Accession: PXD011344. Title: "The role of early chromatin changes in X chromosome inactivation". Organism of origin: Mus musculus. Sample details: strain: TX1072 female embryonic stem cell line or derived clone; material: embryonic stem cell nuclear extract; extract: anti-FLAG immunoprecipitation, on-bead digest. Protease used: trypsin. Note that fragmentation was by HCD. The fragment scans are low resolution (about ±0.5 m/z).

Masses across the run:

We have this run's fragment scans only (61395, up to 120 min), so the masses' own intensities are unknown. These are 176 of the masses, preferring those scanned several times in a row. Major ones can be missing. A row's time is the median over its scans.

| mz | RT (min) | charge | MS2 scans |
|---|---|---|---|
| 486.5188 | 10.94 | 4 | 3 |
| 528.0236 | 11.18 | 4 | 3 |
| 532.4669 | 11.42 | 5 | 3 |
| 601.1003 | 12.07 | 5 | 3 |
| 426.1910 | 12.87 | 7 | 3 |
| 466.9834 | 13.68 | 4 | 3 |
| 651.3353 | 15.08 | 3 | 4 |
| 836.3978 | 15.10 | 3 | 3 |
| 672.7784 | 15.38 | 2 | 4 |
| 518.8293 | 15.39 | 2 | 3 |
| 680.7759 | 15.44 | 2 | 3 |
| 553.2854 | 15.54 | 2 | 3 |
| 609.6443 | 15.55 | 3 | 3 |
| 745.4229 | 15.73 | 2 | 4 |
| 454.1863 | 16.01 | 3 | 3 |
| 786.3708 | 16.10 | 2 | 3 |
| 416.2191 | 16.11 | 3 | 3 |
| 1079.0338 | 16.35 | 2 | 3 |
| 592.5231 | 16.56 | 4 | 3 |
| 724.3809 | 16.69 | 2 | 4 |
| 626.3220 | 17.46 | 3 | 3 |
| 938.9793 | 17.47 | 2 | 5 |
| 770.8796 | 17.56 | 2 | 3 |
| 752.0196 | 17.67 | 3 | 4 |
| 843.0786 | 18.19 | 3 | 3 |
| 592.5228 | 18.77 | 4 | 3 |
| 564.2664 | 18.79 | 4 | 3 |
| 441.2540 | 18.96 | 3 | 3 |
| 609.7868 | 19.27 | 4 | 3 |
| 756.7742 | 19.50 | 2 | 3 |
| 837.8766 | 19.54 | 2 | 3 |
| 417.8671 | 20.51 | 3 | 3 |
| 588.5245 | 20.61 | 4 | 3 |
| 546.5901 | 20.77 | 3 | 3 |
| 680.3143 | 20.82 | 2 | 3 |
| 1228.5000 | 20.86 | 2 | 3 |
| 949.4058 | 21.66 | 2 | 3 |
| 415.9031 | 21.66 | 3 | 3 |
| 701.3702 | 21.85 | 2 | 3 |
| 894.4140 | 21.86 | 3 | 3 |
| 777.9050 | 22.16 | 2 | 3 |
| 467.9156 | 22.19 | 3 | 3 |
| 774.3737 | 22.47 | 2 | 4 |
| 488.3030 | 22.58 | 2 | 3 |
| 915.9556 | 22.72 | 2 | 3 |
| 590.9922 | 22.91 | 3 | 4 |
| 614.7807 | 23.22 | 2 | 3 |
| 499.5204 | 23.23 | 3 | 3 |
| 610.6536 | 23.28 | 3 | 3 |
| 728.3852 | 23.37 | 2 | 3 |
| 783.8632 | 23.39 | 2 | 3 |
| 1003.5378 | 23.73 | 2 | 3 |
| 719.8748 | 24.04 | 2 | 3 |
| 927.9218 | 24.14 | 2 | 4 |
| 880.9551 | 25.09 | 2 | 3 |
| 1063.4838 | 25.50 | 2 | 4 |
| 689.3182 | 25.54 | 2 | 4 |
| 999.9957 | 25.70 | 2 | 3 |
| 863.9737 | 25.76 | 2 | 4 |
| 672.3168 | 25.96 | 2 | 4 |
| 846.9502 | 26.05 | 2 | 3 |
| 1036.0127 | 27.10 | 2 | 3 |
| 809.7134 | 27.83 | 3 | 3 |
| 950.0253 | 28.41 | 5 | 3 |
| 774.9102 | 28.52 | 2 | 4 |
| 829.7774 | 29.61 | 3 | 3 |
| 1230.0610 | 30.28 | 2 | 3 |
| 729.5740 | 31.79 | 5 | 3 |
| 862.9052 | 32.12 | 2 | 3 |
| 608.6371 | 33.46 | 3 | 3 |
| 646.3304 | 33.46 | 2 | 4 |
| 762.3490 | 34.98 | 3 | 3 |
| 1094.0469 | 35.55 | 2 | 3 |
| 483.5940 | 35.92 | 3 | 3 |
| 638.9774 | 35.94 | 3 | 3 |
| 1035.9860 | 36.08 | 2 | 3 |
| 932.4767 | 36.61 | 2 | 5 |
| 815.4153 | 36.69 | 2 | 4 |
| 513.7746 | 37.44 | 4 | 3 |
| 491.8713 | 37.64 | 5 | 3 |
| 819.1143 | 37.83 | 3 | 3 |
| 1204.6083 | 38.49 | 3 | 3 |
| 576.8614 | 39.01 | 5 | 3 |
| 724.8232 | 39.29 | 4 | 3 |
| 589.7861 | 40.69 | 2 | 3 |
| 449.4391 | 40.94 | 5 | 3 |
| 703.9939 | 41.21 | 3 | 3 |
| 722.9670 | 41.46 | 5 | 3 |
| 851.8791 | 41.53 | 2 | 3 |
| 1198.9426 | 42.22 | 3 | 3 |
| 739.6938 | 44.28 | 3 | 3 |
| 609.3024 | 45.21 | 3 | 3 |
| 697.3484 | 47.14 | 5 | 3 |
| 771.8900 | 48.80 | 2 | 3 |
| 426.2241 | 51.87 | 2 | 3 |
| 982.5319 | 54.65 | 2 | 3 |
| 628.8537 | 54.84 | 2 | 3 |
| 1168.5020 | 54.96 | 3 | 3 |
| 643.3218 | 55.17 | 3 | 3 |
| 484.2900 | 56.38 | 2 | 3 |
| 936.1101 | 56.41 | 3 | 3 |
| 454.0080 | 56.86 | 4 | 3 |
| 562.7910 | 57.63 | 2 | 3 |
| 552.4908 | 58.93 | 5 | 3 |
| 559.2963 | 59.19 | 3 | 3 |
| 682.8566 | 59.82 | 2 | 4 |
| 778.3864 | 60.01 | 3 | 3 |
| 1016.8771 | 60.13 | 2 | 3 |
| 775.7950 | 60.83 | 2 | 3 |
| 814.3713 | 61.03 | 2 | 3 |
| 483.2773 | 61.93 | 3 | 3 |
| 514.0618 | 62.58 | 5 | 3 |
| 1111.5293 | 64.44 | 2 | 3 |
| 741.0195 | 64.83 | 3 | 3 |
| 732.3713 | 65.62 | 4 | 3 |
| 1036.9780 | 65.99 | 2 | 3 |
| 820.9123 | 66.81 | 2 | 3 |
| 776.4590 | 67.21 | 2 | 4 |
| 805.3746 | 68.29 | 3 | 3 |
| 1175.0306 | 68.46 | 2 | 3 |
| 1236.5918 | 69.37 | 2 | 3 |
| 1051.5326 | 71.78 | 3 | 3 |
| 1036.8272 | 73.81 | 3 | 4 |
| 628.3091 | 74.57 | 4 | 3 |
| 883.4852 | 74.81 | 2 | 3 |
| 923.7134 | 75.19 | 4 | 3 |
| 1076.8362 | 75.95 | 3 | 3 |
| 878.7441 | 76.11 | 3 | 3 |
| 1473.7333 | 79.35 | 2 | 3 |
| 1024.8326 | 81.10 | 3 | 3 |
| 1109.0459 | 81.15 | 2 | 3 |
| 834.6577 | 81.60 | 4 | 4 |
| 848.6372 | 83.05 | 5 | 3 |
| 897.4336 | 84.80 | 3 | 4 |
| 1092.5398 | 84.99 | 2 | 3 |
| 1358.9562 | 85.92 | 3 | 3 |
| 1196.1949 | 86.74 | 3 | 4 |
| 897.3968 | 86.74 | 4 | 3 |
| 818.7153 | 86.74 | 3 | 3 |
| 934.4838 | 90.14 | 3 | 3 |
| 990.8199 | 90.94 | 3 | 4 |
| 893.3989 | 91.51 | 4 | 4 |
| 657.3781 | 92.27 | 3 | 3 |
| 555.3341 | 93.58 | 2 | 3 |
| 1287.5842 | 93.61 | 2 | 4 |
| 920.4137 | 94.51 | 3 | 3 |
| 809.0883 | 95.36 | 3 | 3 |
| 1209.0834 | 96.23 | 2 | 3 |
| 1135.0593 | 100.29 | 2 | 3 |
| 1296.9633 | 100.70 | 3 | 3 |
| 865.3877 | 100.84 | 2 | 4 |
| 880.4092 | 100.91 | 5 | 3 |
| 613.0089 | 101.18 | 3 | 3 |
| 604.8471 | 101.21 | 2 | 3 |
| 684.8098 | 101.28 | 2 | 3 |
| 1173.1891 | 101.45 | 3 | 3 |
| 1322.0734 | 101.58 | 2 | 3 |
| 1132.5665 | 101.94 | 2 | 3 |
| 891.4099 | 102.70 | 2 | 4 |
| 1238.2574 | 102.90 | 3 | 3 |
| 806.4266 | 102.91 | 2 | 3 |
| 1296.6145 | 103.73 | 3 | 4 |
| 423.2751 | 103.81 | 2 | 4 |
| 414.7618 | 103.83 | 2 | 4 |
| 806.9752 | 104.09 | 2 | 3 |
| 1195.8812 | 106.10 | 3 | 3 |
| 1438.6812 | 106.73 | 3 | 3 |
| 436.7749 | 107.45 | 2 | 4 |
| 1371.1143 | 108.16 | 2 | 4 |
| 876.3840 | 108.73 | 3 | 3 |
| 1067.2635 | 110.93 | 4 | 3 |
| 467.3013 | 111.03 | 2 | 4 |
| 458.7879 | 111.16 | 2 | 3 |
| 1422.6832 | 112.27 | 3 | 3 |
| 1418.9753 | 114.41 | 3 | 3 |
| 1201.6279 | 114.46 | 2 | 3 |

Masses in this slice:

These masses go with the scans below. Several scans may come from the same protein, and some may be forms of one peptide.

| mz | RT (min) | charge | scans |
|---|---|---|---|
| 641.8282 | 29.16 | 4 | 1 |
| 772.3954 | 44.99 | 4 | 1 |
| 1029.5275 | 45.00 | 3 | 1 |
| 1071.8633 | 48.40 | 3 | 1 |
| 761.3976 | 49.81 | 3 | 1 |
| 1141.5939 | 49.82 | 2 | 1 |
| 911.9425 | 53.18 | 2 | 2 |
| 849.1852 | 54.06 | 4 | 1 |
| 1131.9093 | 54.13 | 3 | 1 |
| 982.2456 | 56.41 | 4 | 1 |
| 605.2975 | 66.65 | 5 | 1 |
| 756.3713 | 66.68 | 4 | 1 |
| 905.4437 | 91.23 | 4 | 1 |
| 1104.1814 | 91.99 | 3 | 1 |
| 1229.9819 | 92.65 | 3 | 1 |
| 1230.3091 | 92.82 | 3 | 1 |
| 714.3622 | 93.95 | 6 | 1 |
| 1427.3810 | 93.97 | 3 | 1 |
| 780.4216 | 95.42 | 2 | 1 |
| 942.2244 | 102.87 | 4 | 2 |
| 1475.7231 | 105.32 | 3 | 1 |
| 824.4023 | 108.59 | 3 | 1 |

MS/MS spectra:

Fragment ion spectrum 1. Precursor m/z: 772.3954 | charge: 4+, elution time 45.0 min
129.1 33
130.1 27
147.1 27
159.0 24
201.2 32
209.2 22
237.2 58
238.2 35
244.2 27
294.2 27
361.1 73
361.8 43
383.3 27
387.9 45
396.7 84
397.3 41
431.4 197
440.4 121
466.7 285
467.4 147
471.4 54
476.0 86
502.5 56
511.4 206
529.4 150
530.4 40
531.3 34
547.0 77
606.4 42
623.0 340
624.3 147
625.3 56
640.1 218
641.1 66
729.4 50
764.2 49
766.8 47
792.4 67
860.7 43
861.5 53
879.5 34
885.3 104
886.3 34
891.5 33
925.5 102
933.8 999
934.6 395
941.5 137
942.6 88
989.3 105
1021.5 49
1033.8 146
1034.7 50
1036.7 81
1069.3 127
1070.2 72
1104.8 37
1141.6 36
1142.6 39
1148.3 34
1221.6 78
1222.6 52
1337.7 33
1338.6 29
Sequence: HVTAASGPASAAAEPPSTGKEIDPDSIPTAIK
Conf.: firm, 99%
From: Serine/Arginine-related protein 53 (Rsrc1, Q9DBU6)
Peak annotations: 147.1 y(1) +K, 529.4 y(5), 729.4 y(7) +SI, 941.5 y(9) +PD, 471.4 y(9)^2+, 885.3 y(17)^2+, 933.8 y(18)^2+ +P, 623.0 y(18)^3+, 1033.8 y(20)^2+ +AE, 1069.3 y(21)^2+ +A, 1104.8 y(22)^2+ +A, 1148.3 y(23)^2+ +S, 237.2 b(2) +HV, 624.3 b(7), 792.4 b(9) +PA, 396.7 b(9)^2+, 879.5 b(10) +S, 440.4 b(10)^2+, 476.0 b(11)^2+ +A, 1021.5 b(12) +A, 547.0 b(13)^2+ +A, 1221.6 b(14) +E, 640.1 b(21)^3+, 129.1 y(1)-18, 989.3 y(19)-18^2+, 606.4 b(7)-18, 431.4 b(10)-18^2+, 209.2 a(2), 511.4 b(12)^2+ or y(5)-18, 530.4 y(5) isotope, 625.3 b(7) isotope, 942.6 y(9) isotope, 1222.6 b(14) isotope

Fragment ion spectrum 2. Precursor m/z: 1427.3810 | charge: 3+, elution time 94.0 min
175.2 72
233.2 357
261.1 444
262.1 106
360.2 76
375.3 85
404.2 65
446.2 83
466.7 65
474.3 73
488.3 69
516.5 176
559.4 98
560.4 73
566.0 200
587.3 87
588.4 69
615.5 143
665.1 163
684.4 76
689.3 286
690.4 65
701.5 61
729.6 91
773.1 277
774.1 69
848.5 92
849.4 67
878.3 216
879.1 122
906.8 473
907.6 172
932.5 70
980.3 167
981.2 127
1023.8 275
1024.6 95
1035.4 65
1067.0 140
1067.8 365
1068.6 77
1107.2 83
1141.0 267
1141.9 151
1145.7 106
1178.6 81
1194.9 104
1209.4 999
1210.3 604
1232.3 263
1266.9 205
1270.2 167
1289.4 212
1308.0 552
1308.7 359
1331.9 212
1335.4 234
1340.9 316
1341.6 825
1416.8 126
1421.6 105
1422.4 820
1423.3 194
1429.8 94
Sequence: LFVGGLNFNTDEQALEDHFSSFGPISEVVVVKDRETQR
Conf.: firm, 99%
From: RNA-binding protein 3 (Rbm3, O89086)
Peak annotations: 175.2 y(1) +R, 404.2 y(3) +TQ, 689.3 y(5) +RE, 932.5 y(7) +KD, 466.7 y(7)^2+, 516.5 y(8)^2+ +V, 566.0 y(9)^2+ +V, 615.5 y(10)^2+ +V, 665.1 y(11)^2+ +V, 729.6 y(12)^2+ +E, 773.1 y(13)^2+ +S, 878.3 y(15)^2+ +PI, 906.8 y(16)^2+ +G, 980.3 y(17)^2+ +F, 1023.8 y(18)^2+ +S, 1067.0 y(19)^2+ +S, 1141.0 y(20)^2+ +F, 1209.4 y(21)^2+ +H, 1266.9 y(22)^2+ +D, 1107.2 y(29)^3+, 1232.3 y(32)^3+ +NFN, 1308.0 y(35)^3+ +GGL, 1340.9 y(36)^3+ +V, 261.1 b(2) +LF, 360.2 b(3) +V, 474.3 b(5) +GG, 587.3 b(6) +L, 701.5 b(7) +N, 848.5 b(8) +F, 1178.6 b(11) +NTD, 684.4 b(7)-17, 233.2 a(2), 446.2 a(5), 559.4 a(6), 1421.6 p-18^3+, 690.4 y(5) isotope

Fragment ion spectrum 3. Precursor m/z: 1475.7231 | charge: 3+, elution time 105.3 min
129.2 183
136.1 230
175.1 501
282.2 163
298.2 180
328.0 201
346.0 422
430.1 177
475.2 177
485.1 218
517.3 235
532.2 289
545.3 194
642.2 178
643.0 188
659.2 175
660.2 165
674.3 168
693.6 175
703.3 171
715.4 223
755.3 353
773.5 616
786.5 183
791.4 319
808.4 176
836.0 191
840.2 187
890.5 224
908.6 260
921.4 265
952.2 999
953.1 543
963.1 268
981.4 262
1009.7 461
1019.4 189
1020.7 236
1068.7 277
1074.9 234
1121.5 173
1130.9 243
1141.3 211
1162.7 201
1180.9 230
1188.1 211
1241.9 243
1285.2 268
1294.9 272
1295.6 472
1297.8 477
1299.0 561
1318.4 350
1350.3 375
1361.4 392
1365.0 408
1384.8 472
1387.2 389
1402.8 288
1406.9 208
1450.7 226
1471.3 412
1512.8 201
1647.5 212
Sequence: (+42.01)-SSEEGKLFVGGLNFNTDEQALEDHFSSFGPISEVVVVKDR
Conf.: good, 90%
From: RNA-binding protein 3 (Rbm3, O89086)
Peak annotations: 175.1 y(1) +R, 517.3 y(4) +VKD, 715.4 y(6) +VV, 1297.8 y(12), 952.2 y(17)^2+, 1009.7 y(18)^2+ +D, 1294.9 y(23)^2+, 1402.8 y(25)^2+ +TD, 1299.0 y(35)^3+, 346.0 b(3) +(+42.01)-SSE, 475.2 b(4) +E, 532.2 b(5) +G, 773.5 b(7) +KL, 1019.4 b(9) +FV, 1450.7 y(26)-18^2+, 642.2 b(6)-18, 755.3 b(7)-18

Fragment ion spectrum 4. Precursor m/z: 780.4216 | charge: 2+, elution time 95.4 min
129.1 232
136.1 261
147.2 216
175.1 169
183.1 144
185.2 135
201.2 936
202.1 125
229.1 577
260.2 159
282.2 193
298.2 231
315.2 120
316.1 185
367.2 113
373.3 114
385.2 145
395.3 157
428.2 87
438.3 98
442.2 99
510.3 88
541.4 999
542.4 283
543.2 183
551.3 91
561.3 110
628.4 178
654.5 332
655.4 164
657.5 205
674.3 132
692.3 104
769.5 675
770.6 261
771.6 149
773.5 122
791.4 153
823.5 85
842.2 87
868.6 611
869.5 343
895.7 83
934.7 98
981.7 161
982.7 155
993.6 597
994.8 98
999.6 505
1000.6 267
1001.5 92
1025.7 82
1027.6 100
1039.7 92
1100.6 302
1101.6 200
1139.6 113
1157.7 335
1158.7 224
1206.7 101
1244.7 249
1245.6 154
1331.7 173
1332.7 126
Sequence: DLSSGTMVDIPALIK
Conf.: firm, 99%
From: Death-associated protein kinase 1 (Dapk1, Q80YE7)
Peak annotations: 147.2 y(1) +K, 260.2 y(2) +I, 373.3 y(3) +L, 541.4 y(5) +PA, 654.5 y(6) +I, 769.5 y(7) +D, 868.6 y(8) +V, 999.6 y(9) +M, 1100.6 y(10) +T, 1157.7 y(11) +G, 1244.7 y(12) +S, 1331.7 y(13) +S, 229.1 b(2) +DL, 316.1 b(3) +S, 561.3 b(6) +SGT, 692.3 b(7) +M, 791.4 b(8) +V, 129.1 y(1)-18, 1139.6 y(11)-18, 298.2 b(3)-18, 385.2 b(4)-18, 442.2 b(5)-18, 674.3 b(7)-18, 201.2 a(2), 542.4 y(5) isotope, 655.4 y(6) isotope, 770.6 y(7) isotope, 869.5 y(8) isotope, 1000.6 y(9) isotope, 1101.6 y(10) isotope, 1158.7 y(11) isotope, 1245.6 y(12) isotope, 1332.7 y(13) isotope

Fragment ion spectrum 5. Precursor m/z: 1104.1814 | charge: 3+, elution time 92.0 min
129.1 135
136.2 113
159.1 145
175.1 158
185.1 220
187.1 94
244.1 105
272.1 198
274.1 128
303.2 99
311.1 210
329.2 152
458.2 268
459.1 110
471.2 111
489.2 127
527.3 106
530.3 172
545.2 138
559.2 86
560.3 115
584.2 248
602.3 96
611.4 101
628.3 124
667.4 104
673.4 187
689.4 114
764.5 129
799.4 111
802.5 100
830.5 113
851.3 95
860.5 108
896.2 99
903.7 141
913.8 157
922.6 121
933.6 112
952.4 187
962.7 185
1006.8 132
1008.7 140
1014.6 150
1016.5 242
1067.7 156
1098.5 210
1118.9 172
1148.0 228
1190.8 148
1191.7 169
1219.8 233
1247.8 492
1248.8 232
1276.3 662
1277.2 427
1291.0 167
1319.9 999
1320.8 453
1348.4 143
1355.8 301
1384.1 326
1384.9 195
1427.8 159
Sequence: (+42.01)-AASGESGASGGGGSTEEAFMTFYSEVKQIEKR
Conf.: firm, 99%
From: DnaJ homolog subfamily C member 8 (Dnajc8, Q6NZB0)
Peak annotations: 175.1 y(1) +R, 303.2 y(2) +K, 673.4 y(5) +QIE, 764.5 y(12)^2+, 903.7 y(14)^2+ +FM, 1118.9 y(18)^2+, 1190.8 y(20)^2+ +GS, 1247.8 y(22)^2+ +GG, 1276.3 y(23)^2+ +G, 851.3 y(23)^3+, 185.1 b(2) +(+42.01)-AA, 272.1 b(3) +S, 329.2 b(4) +G, 458.2 b(5) +E, 602.3 b(7) +SG, 1016.5 b(22)^2+, 311.1 b(4)-18, 584.2 b(7)-18, 799.4 b(10)-18, 244.1 a(3), 527.3 b(6)-18 or y(4)-18, 545.2 b(6) or y(4), 1319.9 y(24)^2+ or b(27)^2+, 1384.1 b(28)^2+ or y(26)^2+, 136.2 Y immonium, 459.1 b(5) isotope

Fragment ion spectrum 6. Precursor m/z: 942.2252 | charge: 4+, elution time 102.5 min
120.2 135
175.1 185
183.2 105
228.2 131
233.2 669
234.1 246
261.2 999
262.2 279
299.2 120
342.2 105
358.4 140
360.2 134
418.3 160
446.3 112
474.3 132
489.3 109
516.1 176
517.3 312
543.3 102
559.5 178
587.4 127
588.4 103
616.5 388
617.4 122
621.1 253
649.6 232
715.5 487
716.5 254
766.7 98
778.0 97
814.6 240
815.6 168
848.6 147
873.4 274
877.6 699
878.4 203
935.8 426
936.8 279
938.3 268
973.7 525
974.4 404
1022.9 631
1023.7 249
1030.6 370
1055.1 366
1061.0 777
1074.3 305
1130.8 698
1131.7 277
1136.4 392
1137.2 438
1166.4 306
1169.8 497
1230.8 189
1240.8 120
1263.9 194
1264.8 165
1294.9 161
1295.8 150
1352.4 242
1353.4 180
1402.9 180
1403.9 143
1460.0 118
Against scan 2, this peptide measures about 514.25 Da lighter. Shared peaks include that scan's b(2), b(3), b(5), b(6), b(8) and y(1). Moved by the same mass, divided by the ion's charge: scan 2's y(7) to 418.3 (y(3) here), y(10)^2+ to 358.4 (y(6)^2+ here), y(13)^2+ to 516.1 (y(9)^2+ here), y(15)^2+ to 621.1 (y(11)^2+ here), y(16)^2+ to 649.6 (y(12)^2+ here).
Sequence: LFVGGLNFNTDEQALEDHFSSFGPISEVVVVKDR
Conf.: firm, 99%
From: RNA-binding protein 3 (Rbm3, O89086)
Peak annotations: 175.1 y(1) +R, 418.3 y(3) +KD, 517.3 y(4) +V, 616.5 y(5) +V, 715.5 y(6) +V, 358.4 y(6)^2+, 814.6 y(7) +V, 1030.6 y(9) +SE, 516.1 y(9)^2+, 1240.8 y(11) +PI, 621.1 y(11)^2+, 649.6 y(12)^2+ +G, 766.7 y(14)^2+ +SF, 1074.3 y(19)^2+, 1130.8 y(20)^2+ +L, 1166.4 y(21)^2+ +A, 778.0 y(21)^3+, 1294.9 y(23)^2+ +EQ, 1352.4 y(24)^2+ +D, 1402.9 y(25)^2+ +T, 935.8 y(25)^3+, 1460.0 y(26)^2+ +N, 973.7 y(26)^3+, 1022.9 y(27)^3+ +F, 1061.0 y(28)^3+ +N, 1136.4 y(31)^3+ +GGL, 261.2 b(2) +LF, 360.2 b(3) +V, 474.3 b(5) +GG, 587.4 b(6) +L, 848.6 b(8) +NF, 1263.9 b(23)^2+, 342.2 b(3)-18, 233.2 a(2), 446.3 a(5), 120.2 F immonium, 617.4 y(5) isotope, 716.5 y(6) isotope

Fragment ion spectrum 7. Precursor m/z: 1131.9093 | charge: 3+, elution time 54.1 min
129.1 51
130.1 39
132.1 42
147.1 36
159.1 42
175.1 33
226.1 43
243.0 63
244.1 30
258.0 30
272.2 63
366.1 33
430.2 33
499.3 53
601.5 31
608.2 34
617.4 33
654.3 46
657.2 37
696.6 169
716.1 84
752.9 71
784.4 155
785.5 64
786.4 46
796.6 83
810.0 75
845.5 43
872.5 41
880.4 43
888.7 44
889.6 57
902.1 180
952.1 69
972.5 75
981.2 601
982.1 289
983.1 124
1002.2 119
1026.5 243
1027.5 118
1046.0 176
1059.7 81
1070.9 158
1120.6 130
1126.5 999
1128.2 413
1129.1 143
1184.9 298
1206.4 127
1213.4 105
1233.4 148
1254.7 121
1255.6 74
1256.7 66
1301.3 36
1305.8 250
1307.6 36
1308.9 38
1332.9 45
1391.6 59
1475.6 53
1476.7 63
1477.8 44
Sequence: NQGRTEVSFTLNEDLANIHDIGGKPASVSAPR
Conf.: firm, 99%
From: General transcription factor IIF subunit 2 (Gtf2f2, Q8R0A0)
Peak annotations: 175.1 y(1) +R, 430.2 y(4) +SAP, 784.4 y(8), 1026.5 y(11) +GGK, 1254.7 y(13) +DI, 1391.6 y(14) +H, 696.6 y(14)^2+, 810.0 y(16)^2+ +NI, 845.5 y(17)^2+ +A, 902.1 y(18)^2+ +L, 243.0 b(2) +NQ, 872.5 b(8), 1120.6 b(10) +FT, 617.4 b(11)^2+ +L, 1476.7 b(13) +NE, 796.6 b(14)^2+ +D, 888.7 b(16)^2+ +LA, 1002.2 b(18)^2+ +NI, 1070.9 b(19)^2+ +H, 1128.2 b(20)^2+ +D, 1184.9 b(21)^2+ +I, 1213.4 b(22)^2+ +G, 1305.8 b(24)^2+ +GK, 226.1 b(2)-17, 1027.5 y(11) isotope, 1255.6 y(13) isotope, 1477.8 b(13) isotope

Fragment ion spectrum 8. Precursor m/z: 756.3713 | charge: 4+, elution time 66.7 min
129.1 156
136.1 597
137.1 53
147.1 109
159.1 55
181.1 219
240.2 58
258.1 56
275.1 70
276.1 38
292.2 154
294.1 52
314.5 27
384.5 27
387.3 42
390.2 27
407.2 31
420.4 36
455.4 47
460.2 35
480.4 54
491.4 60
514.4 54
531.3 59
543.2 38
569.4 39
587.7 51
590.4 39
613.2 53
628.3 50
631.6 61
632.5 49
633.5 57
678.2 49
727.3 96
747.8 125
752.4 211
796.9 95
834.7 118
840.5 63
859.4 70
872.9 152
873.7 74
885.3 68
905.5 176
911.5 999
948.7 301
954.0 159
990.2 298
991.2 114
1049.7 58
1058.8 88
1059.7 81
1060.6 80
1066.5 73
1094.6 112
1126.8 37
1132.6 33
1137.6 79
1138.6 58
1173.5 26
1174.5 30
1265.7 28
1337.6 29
Sequence: YQDDNSLAHPNLFIEKAEAEEKWFK
Conf.: firm, 99%
From: Serine/Arginine-related protein 53 (Rsrc1, Q9DBU6)
Peak annotations: 147.1 y(1) +K, 294.1 y(2) +F, 480.4 y(3) +W, 1066.5 y(8), 1137.6 y(9) +A, 569.4 y(9)^2+, 1265.7 y(10) +K, 633.5 y(10)^2+, 990.2 y(16)^2+, 1058.8 y(17)^2+ +H, 796.9 y(20)^3+ +SLA, 834.7 y(21)^3+ +N, 872.9 y(22)^3+ +D, 911.5 y(23)^3+ +D, 954.0 y(24)^3+ +Q, 292.2 b(2) +YQ, 407.2 b(3) +D, 129.1 y(1)-18, 275.1 b(2)-17, 390.2 b(3)-17, 905.5 y(23)-18^3+ or y(23)-17^3+, 136.1 Y immonium, 159.1 W immonium, 1138.6 y(9) isotope

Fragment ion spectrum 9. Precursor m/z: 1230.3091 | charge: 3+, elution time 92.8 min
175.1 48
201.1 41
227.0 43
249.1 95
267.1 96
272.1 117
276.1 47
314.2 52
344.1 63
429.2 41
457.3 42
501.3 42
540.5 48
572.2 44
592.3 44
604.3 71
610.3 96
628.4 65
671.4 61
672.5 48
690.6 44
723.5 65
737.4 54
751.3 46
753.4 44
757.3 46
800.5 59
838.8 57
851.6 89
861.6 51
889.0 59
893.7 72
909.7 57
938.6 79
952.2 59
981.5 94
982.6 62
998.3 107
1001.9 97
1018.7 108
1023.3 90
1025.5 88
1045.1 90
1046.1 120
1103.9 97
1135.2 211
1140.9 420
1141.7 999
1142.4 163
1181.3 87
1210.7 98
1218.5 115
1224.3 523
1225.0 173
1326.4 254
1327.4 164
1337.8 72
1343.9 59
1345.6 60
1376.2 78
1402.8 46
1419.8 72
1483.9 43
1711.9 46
Sequence: EHPFVLQSVGGQ(+0.98)TLTVFTESSSDKLSLEGIVVQR
Conf.: tentative, 50%
From: General transcription factor IIF subunit 2 (Gtf2f2, Q8R0A0), if the peptide is right
Peak annotations: 175.1 y(1) +R, 501.3 y(4) +VVQ, 671.4 y(6) +GI, 800.5 y(7) +E, 457.3 y(8)^2+ +L, 998.3 y(18)^2+, 1376.2 y(26)^2+, 1419.8 y(27)^2+ +S, 1483.9 y(28)^2+ +Q, 1711.9 y(32)^2+, 1141.7 y(32)^3+, 267.1 b(2) +EH, 610.3 b(5) +PFV, 723.5 b(6) +L, 851.6 b(7) +Q, 938.6 b(8) +S, 249.1 b(2)-18, 592.3 b(5)-18

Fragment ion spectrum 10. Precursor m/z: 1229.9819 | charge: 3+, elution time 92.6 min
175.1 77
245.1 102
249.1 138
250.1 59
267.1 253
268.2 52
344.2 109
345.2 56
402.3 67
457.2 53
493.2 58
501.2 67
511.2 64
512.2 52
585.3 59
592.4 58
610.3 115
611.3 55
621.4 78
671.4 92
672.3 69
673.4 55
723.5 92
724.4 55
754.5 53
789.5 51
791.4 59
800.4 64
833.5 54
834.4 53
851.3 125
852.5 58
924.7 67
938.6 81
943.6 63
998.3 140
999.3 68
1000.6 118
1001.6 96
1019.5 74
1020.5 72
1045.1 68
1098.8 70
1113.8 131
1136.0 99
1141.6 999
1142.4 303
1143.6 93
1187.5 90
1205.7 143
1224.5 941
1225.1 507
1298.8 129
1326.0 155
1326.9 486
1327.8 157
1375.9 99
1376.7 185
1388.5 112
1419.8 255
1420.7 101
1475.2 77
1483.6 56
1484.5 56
Sequence: EHPFVLQSVGGQTLTVFTESSSDKLSLEGIVVQR
Conf.: firm, 99%
From: General transcription factor IIF subunit 2 (Gtf2f2, Q8R0A0)
Peak annotations: 175.1 y(1) +R, 402.3 y(3) +VQ, 501.2 y(4) +V, 671.4 y(6) +GI, 800.4 y(7) +E, 457.2 y(8)^2+ +L, 1000.6 y(9) +S, 621.4 y(11)^2+ +KL, 924.7 y(17)^2+, 998.3 y(18)^2+ +F, 1326.0 y(25)^2+, 1375.9 y(26)^2+ +V, 1141.6 y(32)^3+, 267.1 b(2) +EH, 511.2 b(4) +PF, 610.3 b(5) +V, 723.5 b(6) +L, 851.3 b(7) +Q, 938.6 b(8) +S, 1388.5 b(26)^2+, 249.1 b(2)-18, 493.2 b(4)-18, 592.4 b(5)-18, 1019.5 b(9)-18, 1113.8 y(10) or b(21)-18^2+, 611.3 b(5) isotope, 724.4 b(6) isotope

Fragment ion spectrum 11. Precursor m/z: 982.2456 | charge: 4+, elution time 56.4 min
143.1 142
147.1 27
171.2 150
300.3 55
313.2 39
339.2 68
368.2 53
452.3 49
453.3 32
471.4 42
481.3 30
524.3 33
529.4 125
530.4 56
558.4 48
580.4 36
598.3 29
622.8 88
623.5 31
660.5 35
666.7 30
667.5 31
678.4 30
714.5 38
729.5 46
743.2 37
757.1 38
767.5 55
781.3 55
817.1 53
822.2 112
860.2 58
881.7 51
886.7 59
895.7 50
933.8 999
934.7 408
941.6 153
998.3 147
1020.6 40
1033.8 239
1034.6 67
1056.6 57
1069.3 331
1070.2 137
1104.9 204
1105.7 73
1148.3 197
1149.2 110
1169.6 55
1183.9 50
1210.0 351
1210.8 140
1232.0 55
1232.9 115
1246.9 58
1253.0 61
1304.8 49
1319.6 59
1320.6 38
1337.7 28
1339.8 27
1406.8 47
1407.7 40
Relative to scan 1, the neutral mass is about 839.40 Da heavier. Recurring here: scan 1's y(7), y(9), y(9)^2+, y(18)^2+, y(20)^2+, y(21)^2+, y(22)^2+ and y(23)^2+. Moved by the same mass, divided by the ion's charge: scan 1's b(11)^2+ to 895.7 (b(19)^2+ here).
Sequence: AVEPSEVQHVTAASGPASAAAEPPSTGKEIDPDSIPTAIK
Conf.: firm, 99%
From: Serine/Arginine-related protein 53 (Rsrc1, Q9DBU6)
Peak annotations: 147.1 y(1) +K, 529.4 y(5), 729.5 y(7) +SI, 941.6 y(9) +PD, 471.4 y(9)^2+, 1056.6 y(10) +D, 1169.6 y(11) +I, 933.8 y(18)^2+, 998.3 y(19)^2+ +E, 1033.8 y(20)^2+ +A, 1069.3 y(21)^2+ +A, 1104.9 y(22)^2+ +A, 1148.3 y(23)^2+ +S, 1183.9 y(24)^2+ +A, 1339.8 y(28)^2+, 1210.0 y(37)^3+, 171.2 b(2) +AV, 300.3 b(3) +E, 1319.6 b(13), 660.5 b(13)^2+, 1406.8 b(14) +S, 895.7 b(19)^2+, 143.1 a(2), 822.2 y(25)^3+ or b(8)-18, 530.4 y(5) isotope, 1320.6 b(13) isotope, 1407.7 b(14) isotope

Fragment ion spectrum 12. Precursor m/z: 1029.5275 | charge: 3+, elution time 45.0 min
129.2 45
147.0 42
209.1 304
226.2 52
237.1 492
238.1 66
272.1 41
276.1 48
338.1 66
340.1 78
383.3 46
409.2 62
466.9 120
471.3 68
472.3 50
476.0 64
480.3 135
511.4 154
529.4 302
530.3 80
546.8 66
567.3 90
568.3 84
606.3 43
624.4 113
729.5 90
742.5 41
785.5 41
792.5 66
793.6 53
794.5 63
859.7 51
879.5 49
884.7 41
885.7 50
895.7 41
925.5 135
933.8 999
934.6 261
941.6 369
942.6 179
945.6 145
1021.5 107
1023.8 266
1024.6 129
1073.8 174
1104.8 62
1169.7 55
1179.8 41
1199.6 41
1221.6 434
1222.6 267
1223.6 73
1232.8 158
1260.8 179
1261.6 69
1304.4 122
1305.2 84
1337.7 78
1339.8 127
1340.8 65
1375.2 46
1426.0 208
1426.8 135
Same neutral mass as scan 1, in a different charge state and at about the same time. The peaks in common include scan 1's b(14), y(1), y(5), y(7), y(9), y(9)^2+, y(18)^2+ and y(22)^2+.
Sequence: HVTAASGPASAAAEPPSTGKEIDPDSIPTAIK
Conf.: firm, 99%
From: Serine/Arginine-related protein 53 (Rsrc1, Q9DBU6)
Peak annotations: 147.0 y(1) +K, 529.4 y(5), 729.5 y(7) +SI, 941.6 y(9) +PD, 471.3 y(9)^2+, 1169.7 y(11) +ID, 1426.8 y(13) +KE, 742.5 y(14)^2+ +G, 933.8 y(18)^2+, 1104.8 y(22)^2+, 1260.8 y(26)^2+, 1304.4 y(27)^2+ +S, 1339.8 y(28)^2+ +A, 1375.2 y(29)^2+ +A, 1426.0 y(30)^2+ +T, 237.1 b(2) +HV, 338.1 b(3) +T, 409.2 b(4) +A, 480.3 b(5) +A, 567.3 b(6) +S, 792.5 b(9) +GPA, 879.5 b(10) +S, 476.0 b(11)^2+ +A, 1021.5 b(12) +A, 546.8 b(13)^2+ +A, 1221.6 b(14) +E, 1073.8 b(23)^2+, 1179.8 b(25)^2+ +PD, 129.2 y(1)-18, 606.3 b(7)-18, 466.9 b(11)-18^2+, 209.1 a(2), 511.4 y(5)-18 or b(12)^2+, 624.4 b(7) or y(6)-18, 1023.8 p-18^3+, 530.3 y(5) isotope, 942.6 y(9) isotope, 1222.6 b(14) isotope

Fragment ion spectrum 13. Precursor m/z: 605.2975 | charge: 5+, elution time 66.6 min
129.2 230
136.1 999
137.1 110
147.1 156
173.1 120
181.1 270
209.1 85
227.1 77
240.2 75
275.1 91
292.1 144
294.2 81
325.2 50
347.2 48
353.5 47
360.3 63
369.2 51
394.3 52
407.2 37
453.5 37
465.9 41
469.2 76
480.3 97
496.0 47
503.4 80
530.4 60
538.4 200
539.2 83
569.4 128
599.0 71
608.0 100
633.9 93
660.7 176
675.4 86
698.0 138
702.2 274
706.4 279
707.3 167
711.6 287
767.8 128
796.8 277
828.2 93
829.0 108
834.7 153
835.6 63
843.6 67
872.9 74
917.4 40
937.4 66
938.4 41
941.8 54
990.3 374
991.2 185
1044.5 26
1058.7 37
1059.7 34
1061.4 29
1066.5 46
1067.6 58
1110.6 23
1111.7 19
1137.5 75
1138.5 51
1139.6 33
Same neutral mass as scan 8, at another charge and at about the same time. Recurring here: that scan's y(2), y(3), y(8), y(9), y(9)^2+, y(16)^2+, y(17)^2+ and y(21)^3+.
Sequence: YQDDNSLAHPNLFIEKAEAEEKWFK
Conf.: firm, 99%
From: Serine/Arginine-related protein 53 (Rsrc1, Q9DBU6)
Peak annotations: 147.1 y(1) +K, 294.2 y(2) +F, 480.3 y(3) +W, 369.2 y(5)^2+ +EK, 937.4 y(7) +AE, 469.2 y(7)^2+, 1066.5 y(8) +E, 1137.5 y(9) +A, 569.4 y(9)^2+, 698.0 y(11)^2+ +EK, 828.2 y(13)^2+ +FI, 941.8 y(15)^2+ +NL, 990.3 y(16)^2+ +P, 1058.7 y(17)^2+ +H, 834.7 y(21)^3+, 292.1 b(2) +YQ, 407.2 b(3) +D, 1044.5 b(9), 129.2 y(1)-18, 275.1 b(2)-17, 706.4 y(17)^3+ or b(6)-17, 136.1 Y immonium, 938.4 y(7) isotope, 1138.5 y(9) isotope

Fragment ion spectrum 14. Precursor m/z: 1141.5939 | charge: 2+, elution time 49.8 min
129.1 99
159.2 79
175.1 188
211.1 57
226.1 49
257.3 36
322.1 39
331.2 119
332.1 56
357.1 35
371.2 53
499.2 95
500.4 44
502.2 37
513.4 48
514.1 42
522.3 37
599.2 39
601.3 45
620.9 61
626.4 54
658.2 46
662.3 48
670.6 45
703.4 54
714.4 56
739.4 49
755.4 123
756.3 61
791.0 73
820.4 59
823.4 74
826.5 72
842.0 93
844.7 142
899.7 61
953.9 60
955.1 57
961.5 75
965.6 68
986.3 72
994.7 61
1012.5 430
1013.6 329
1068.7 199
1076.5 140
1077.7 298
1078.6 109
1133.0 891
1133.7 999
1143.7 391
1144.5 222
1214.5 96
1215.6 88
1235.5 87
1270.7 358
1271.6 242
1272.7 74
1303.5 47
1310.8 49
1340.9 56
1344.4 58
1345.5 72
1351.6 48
Sequence: RVKEIEAIESDSFVQQTFR
Conf.: firm, 99%
From: Serine/Arginine-related protein 53 (Rsrc1, Q9DBU6)
Peak annotations: 175.1 y(1) +R, 322.1 y(2) +F, 1012.5 y(8), 1214.5 y(10) +SD, 513.4 b(4), 626.4 b(5) +I, 755.4 b(6) +E, 826.5 b(7) +A, 1068.7 b(9) +IE, 1270.7 b(11) +SD, 662.3 y(5)-17, 129.1 a(1), 1133.0 p-18^2+, 756.3 b(6) isotope, 1013.6 y(8) isotope, 1215.6 y(10) isotope, 1271.6 b(11) isotope

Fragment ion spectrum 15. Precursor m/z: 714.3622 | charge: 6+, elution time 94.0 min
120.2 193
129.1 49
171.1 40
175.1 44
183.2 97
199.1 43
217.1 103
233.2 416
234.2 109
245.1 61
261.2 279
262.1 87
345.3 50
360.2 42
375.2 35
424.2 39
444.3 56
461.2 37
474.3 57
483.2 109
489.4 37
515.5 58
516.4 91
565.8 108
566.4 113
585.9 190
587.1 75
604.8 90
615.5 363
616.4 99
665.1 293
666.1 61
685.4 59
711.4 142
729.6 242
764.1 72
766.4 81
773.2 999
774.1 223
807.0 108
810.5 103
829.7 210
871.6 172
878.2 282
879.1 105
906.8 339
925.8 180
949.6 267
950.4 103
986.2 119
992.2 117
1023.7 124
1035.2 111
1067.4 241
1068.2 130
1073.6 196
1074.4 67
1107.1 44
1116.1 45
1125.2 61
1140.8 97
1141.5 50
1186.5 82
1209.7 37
Sequence: LFVGGLNFNTDEQALEDHFSSFGPISEVVVVKDRETQR isolated at M+1
Conf.: good, 95%
From: RNA-binding protein 3 (Rbm3, O89086)
Peak annotations: 175.1 y(1) +R, 345.3 y(5)^2+, 565.8 y(9)^2+, 615.5 y(10)^2+ +V, 665.1 y(11)^2+ +V, 729.6 y(12)^2+ +E, 773.2 y(13)^2+ +S, 829.7 y(14)^2+ +I, 878.2 y(15)^2+ +P, 906.8 y(16)^2+ +G, 1023.7 y(18)^2+ +SF, 1140.8 y(20)^2+ +FS, 925.8 y(24)^3+, 1035.2 y(27)^3+ +EQA, 1073.6 y(28)^3+ +D, 1107.1 y(29)^3+ +T, 261.2 b(2) +LF, 360.2 b(3) +V, 474.3 b(5) +GG, 233.2 a(2), 992.2 y(26)^3+ or b(18)-18^2+, 1067.4 y(19)^2+ or y(28)-18^3+, 711.4 p-18^6+, 120.2 F immonium

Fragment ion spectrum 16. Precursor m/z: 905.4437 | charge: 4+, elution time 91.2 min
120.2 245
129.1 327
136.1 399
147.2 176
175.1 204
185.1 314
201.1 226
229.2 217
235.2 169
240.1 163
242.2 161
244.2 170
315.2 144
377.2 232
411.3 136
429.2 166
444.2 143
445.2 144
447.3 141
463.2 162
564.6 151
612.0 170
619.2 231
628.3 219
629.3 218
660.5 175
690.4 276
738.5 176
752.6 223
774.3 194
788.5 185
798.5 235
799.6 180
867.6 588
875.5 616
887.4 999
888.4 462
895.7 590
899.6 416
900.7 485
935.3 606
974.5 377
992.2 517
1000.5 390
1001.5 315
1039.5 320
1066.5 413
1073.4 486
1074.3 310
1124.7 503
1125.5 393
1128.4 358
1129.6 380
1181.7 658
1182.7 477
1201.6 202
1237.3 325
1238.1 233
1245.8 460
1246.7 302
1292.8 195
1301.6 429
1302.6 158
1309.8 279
Sequence: SNEKDLEAIQQNCYLMTAEELKFGSDGLITEK isolated at M+1
Conf.: good, 90%
From: CDK5 regulatory subunit-associated protein 2 (Cdk5rap2, Q8K389)
Peak annotations: 147.2 y(1) +K, 377.2 y(3) +TE, 660.5 y(6) +GLI, 1066.5 y(10), 935.3 y(17)^2+, 1073.4 y(19)^2+ +YL, 1124.7 y(20)^2+ +C, 1181.7 y(21)^2+ +N, 1245.8 y(22)^2+ +Q, 1309.8 y(23)^2+ +Q, 887.4 b(8), 444.2 b(8)^2+, 1000.5 b(9) +I, 1128.4 b(10) +Q, 564.6 b(10)^2+, 875.5 b(15)^2+, 129.1 y(1)-18, 120.2 F immonium, 136.1 Y immonium, 888.4 b(8) isotope, 1001.5 b(9) isotope

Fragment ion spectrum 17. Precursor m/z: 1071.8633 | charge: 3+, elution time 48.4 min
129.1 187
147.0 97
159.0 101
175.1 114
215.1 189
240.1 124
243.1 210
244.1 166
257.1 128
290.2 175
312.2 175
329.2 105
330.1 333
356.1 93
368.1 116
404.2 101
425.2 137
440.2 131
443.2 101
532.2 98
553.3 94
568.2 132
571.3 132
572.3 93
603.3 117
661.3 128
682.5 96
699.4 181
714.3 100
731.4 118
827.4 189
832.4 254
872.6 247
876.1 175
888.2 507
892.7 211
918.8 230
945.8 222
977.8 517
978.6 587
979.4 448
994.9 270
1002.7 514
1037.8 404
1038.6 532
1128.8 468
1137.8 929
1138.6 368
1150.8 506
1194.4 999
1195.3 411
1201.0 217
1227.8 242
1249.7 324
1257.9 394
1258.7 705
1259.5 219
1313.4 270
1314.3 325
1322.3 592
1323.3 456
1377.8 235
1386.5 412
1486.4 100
Sequence: LESLQQQLQAANDARDNAQTSVTQAQQEK
Conf.: firm, 99%
From: Nuclear mitotic apparatus protein 1 (Numa1, E9Q7G0)
Peak annotations: 147.0 y(1) +K, 404.2 y(3) +QE, 532.2 y(4) +Q, 603.3 y(5) +A, 731.4 y(6) +Q, 832.4 y(7) +T, 888.2 y(16)^2+, 945.8 y(17)^2+ +D, 1002.7 y(18)^2+ +N, 1037.8 y(19)^2+ +A, 1137.8 y(21)^2+ +QA, 1194.4 y(22)^2+ +L, 1257.9 y(23)^2+ +Q, 1322.3 y(24)^2+ +Q, 1386.5 y(25)^2+ +Q, 1486.4 y(27)^2+ +SL, 243.1 b(2) +LE, 330.1 b(3) +S, 443.2 b(4) +L, 571.3 b(5) +Q, 699.4 b(6) +Q, 827.4 b(7) +Q, 129.1 y(1)-18, 714.3 y(6)-17, 312.2 b(3)-18, 425.2 b(4)-18, 553.3 b(5)-18, 682.5 b(6)-17, 215.1 a(2)

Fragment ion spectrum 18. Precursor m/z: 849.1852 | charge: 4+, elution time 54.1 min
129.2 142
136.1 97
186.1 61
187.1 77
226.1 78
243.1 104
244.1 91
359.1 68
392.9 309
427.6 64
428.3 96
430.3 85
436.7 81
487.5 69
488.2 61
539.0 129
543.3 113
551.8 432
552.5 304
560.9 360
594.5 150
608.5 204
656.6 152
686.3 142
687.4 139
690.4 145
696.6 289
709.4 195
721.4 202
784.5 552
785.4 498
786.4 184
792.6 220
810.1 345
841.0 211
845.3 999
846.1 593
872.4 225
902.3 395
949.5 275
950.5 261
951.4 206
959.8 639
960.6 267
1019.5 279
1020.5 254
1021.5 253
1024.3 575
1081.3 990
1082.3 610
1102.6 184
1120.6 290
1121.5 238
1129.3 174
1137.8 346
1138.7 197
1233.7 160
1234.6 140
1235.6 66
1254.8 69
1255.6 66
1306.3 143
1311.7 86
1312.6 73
The same neutral mass as scan 7, at another charge and at about the same time. Shared peaks include scan 7's b(8), b(10), y(4), y(8), y(13), y(14)^2+, y(16)^2+ and y(18)^2+.
Sequence: NQGRTEVSFTLNEDLANIHDIGGKPASVSAPR
Conf.: firm, 99%
From: General transcription factor IIF subunit 2 (Gtf2f2, Q8R0A0)
Peak annotations: 430.3 y(4), 687.4 y(7) +ASV, 784.5 y(8) +P, 392.9 y(8)^2+, 1254.8 y(13), 696.6 y(14)^2+ +H, 810.1 y(16)^2+ +NI, 902.3 y(18)^2+ +LA, 959.8 y(19)^2+ +D, 1024.3 y(20)^2+ +E, 1081.3 y(21)^2+ +N, 721.4 y(21)^3+, 1137.8 y(22)^2+ +L, 792.6 y(23)^3+ +T, 243.1 b(2) +NQ, 686.3 b(6), 872.4 b(8) +VS, 436.7 b(8)^2+, 1019.5 b(9) +F, 1120.6 b(10) +T, 560.9 b(10)^2+, 1233.7 b(11) +L, 226.1 b(2)-17, 1102.6 b(10)-18, 428.3 a(4), 1121.5 b(10) isotope, 1234.6 b(11) isotope, 1255.6 y(13) isotope

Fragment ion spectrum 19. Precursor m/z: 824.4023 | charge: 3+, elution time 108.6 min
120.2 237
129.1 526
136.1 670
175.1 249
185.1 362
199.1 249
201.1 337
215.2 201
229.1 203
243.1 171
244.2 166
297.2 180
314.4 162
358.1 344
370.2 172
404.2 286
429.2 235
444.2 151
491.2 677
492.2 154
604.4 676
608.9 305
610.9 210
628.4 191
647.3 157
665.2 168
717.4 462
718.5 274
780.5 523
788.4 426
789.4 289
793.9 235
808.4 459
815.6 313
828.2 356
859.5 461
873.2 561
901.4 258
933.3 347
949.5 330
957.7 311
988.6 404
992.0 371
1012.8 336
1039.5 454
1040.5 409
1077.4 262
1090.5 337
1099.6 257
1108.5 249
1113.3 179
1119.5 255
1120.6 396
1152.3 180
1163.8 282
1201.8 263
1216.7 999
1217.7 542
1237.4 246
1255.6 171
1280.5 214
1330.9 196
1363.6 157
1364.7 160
Sequence: ESYPTSPQAFFPMEAALLSSAAR
Conf.: firm, 99%
From: Dapper homolog 2 (Dact2, Q7TN08)
Peak annotations: 175.1 y(1) +R, 404.2 y(4) +SAA, 491.2 y(5) +S, 604.4 y(6) +L, 717.4 y(7) +L, 788.4 y(8) +A, 859.5 y(9) +A, 988.6 y(10) +E, 1216.7 y(12) +PM, 608.9 y(12)^2+, 1363.6 y(13) +F, 665.2 b(6), 1108.5 b(10), 1255.6 b(11) +F, 628.4 b(11)^2+, 1113.3 b(21)^2+, 229.1 y(2)-17, 199.1 b(2)-18, 647.3 b(6)-18, 120.2 F immonium, 136.1 Y immonium, 492.2 y(5) isotope, 718.5 y(7) isotope, 1217.7 y(12) isotope, 1364.7 y(13) isotope

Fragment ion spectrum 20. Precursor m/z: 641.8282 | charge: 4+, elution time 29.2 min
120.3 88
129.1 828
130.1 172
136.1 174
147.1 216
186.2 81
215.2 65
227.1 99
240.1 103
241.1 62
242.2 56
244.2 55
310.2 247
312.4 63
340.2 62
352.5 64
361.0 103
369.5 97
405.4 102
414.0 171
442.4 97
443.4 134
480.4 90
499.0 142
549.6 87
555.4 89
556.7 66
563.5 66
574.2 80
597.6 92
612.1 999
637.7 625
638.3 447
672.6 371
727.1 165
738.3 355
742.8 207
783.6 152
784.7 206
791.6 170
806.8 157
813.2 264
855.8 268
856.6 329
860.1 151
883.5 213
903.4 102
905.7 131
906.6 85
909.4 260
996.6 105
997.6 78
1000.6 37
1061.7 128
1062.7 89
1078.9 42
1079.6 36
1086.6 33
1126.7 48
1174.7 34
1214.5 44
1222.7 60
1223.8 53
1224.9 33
Sequence: KEGKPTNVEEDDPELFKQAVYK
Conf.: firm, 99%
From: DnaJ homolog subfamily C member 8 (Dnajc8, Q6NZB0)
Peak annotations: 147.1 y(1) +K, 310.2 y(2) +Y, 480.4 y(4) +AV, 883.5 y(7) +FKQ, 996.6 y(8) +L, 499.0 y(8)^2+, 563.5 y(9)^2+ +E, 1222.7 y(10) +P, 612.1 y(10)^2+, 727.1 y(12)^2+ +DD, 791.6 y(13)^2+ +E, 855.8 y(14)^2+ +E, 905.7 y(15)^2+ +V, 1061.7 y(18)^2+ +PTN, 443.4 b(4), 556.7 b(10)^2+, 784.7 b(14)^2+, 1078.9 b(19)^2+, 129.1 y(1)-18, 240.1 b(2)-18, 738.3 b(7)-17, 442.4 y(7)^2+ or b(12)-18^3+, 806.8 b(21)^3+ or y(21)-18^3+, 637.7 p-18^4+, 120.3 F immonium, 136.1 Y immonium, 997.6 y(8) isotope, 1223.8 y(10) isotope

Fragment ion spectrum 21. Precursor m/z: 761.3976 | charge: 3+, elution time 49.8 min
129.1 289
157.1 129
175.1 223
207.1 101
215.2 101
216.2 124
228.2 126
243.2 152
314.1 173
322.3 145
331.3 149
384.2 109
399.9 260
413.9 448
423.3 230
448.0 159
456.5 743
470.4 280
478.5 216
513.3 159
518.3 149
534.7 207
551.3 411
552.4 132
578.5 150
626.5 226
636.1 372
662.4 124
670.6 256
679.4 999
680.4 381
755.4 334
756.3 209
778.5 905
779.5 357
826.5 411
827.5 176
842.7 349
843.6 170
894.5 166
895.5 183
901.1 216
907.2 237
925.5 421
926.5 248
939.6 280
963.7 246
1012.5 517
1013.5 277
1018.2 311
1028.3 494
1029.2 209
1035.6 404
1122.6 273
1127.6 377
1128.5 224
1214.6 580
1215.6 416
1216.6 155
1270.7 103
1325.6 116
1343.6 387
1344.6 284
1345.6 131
The same neutral mass as scan 14, at another charge and at about the same time. The peaks in common include that scan's b(4), b(5), b(7), b(11), y(1), y(2), y(8) and y(10).
Sequence: RVKEIEAIESDSFVQQTFR
Conf.: firm, 99%
From: Serine/Arginine-related protein 53 (Rsrc1, Q9DBU6)
Peak annotations: 175.1 y(1) +R, 322.3 y(2) +F, 423.3 y(3) +T, 551.3 y(4) +Q, 679.4 y(5) +Q, 778.5 y(6) +V, 925.5 y(7) +F, 1012.5 y(8) +S, 1127.6 y(9) +D, 1214.6 y(10) +S, 1343.6 y(11) +E, 384.2 b(3) +RVK, 513.3 b(4) +E, 626.5 b(5) +I, 826.5 b(7) +EA, 413.9 b(7)^2+, 939.6 b(8) +I, 470.4 b(8)^2+, 534.7 b(9)^2+ +E, 578.5 b(10)^2+ +S, 1270.7 b(11) +D, 636.1 b(11)^2+, 157.1 y(1)-18, 662.4 y(5)-17, 1325.6 y(11)-18, 129.1 a(1), 228.2 a(2), 670.6 b(12)-18^2+ or y(17)-18^3+, 552.4 y(4) isotope, 680.4 y(5) isotope, 779.5 y(6) isotope, 827.5 b(7) isotope, 926.5 y(7) isotope, 1013.5 y(8) isotope, 1128.5 y(9) isotope, 1215.6 y(10) isotope, 1344.6 y(11) isotope

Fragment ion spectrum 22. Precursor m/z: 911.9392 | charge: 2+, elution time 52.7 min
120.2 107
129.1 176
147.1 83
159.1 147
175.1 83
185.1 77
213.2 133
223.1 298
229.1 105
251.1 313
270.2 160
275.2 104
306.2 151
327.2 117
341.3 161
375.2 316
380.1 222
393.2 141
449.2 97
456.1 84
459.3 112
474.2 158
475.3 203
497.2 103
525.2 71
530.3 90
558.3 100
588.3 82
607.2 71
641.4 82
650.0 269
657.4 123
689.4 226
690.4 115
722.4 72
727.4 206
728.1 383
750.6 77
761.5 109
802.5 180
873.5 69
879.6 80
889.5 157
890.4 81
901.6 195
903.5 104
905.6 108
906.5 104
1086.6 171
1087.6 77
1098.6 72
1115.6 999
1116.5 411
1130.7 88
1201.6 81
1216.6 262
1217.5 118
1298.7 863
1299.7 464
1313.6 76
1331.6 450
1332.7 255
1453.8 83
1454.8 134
Sequence: SAFSVDTPEQCQAALQK
Conf.: firm, 99%
From: Gem-associated protein 5 (Gemin5, Q8BX17)
Peak annotations: 147.1 y(1) +K, 275.2 y(2) +Q, 459.3 y(4) +AL, 530.3 y(5) +A, 761.5 y(7) +CQ, 889.5 y(8) +Q, 1115.6 y(10) +PE, 558.3 y(10)^2+, 1216.6 y(11) +T, 1331.6 y(12) +D, 159.1 b(2) +SA, 306.2 b(3) +F, 393.2 b(4) +S, 607.2 b(6) +VD, 129.1 y(1)-18, 641.4 y(6)-17, 1098.6 y(10)-17, 1313.6 y(12)-18, 750.6 y(14)-18^2+, 375.2 b(4)-18, 474.2 b(5)-18, 475.3 b(5)-17, 120.2 F immonium, 890.4 y(8) isotope, 1116.5 y(10) isotope, 1217.5 y(11) isotope, 1332.7 y(12) isotope

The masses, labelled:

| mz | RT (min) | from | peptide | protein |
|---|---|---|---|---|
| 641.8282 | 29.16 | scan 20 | KEGKPTNVEEDDPELFKQAVYK | Dnajc8 |
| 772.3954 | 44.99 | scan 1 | HVTAASGPASAAAEPPSTGKEIDPDSIPTAIK | Rsrc1 |
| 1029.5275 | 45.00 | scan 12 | HVTAASGPASAAAEPPSTGKEIDPDSIPTAIK | Rsrc1 |
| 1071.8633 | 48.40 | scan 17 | LESLQQQLQAANDARDNAQTSVTQAQQEK | Numa1 |
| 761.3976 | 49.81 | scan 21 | RVKEIEAIESDSFVQQTFR | Rsrc1 |
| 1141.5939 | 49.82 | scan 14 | RVKEIEAIESDSFVQQTFR | Rsrc1 |
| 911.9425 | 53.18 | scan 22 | SAFSVDTPEQCQAALQK | Gemin5 |
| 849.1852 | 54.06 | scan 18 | NQGRTEVSFTLNEDLANIHDIGGKPASVSAPR | Gtf2f2 |
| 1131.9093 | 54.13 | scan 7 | NQGRTEVSFTLNEDLANIHDIGGKPASVSAPR | Gtf2f2 |
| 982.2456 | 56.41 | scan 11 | AVEPSEVQHVTAASGPASAAAEPPSTGKEIDPDSIPTAIK | Rsrc1 |
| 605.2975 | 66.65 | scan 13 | YQDDNSLAHPNLFIEKAEAEEKWFK | Rsrc1 |
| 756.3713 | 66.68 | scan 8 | YQDDNSLAHPNLFIEKAEAEEKWFK | Rsrc1 |
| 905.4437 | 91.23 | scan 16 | SNEKDLEAIQQNCYLMTAEELKFGSDGLITEK isolated at M+1 | Cdk5rap2 |
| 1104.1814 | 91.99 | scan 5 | (+42.01)-AASGESGASGGGGSTEEAFMTFYSEVKQIEKR | Dnajc8 |
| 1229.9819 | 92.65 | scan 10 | EHPFVLQSVGGQTLTVFTESSSDKLSLEGIVVQR | Gtf2f2 |
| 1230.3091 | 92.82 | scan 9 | EHPFVLQSVGGQ(+0.98)TLTVFTESSSDKLSLEGIVVQR (uncertain) | Gtf2f2, if the peptide is right |
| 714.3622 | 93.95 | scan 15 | LFVGGLNFNTDEQALEDHFSSFGPISEVVVVKDRETQR isolated at M+1 | Rbm3 |
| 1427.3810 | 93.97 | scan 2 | LFVGGLNFNTDEQALEDHFSSFGPISEVVVVKDRETQR | Rbm3 |
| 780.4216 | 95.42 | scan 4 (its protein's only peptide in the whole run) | DLSSGTMVDIPALIK | Dapk1 (rests on one peptide) |
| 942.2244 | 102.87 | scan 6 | LFVGGLNFNTDEQALEDHFSSFGPISEVVVVKDR | Rbm3 |
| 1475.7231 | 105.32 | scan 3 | (+42.01)-SSEEGKLFVGGLNFNTDEQALEDHFSSFGPISEVVVVKDR | Rbm3 |
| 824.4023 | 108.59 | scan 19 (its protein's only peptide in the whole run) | ESYPTSPQAFFPMEAALLSSAAR | Dact2 (rests on one peptide) |

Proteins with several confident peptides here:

- Scans 1, 8, 11, 12, 13, 14 and 21: 4 peptides of Serine/Arginine-related protein 53 (Rsrc1, Q9DBU6). These scans cover residues 228-246 and 254-318 of its 334 residues.
- Scans 2, 3, 6 and 15: 3 peptides of RNA-binding protein 3 (Rbm3, O89086). These scans cover residues 2-45 of its 153 residues.
- Scans 5 and 20: 2 peptides of DnaJ homolog subfamily C member 8 (Dnajc8, Q6NZB0). These scans cover residues 2-33 and 143-164 of its 253 residues.
- Scans 7, 10 and 18: 2 peptides of General transcription factor IIF subunit 2 (Gtf2f2, Q8R0A0). These scans cover residues 48-113 of its 249 residues. Scan 9 may belong here too.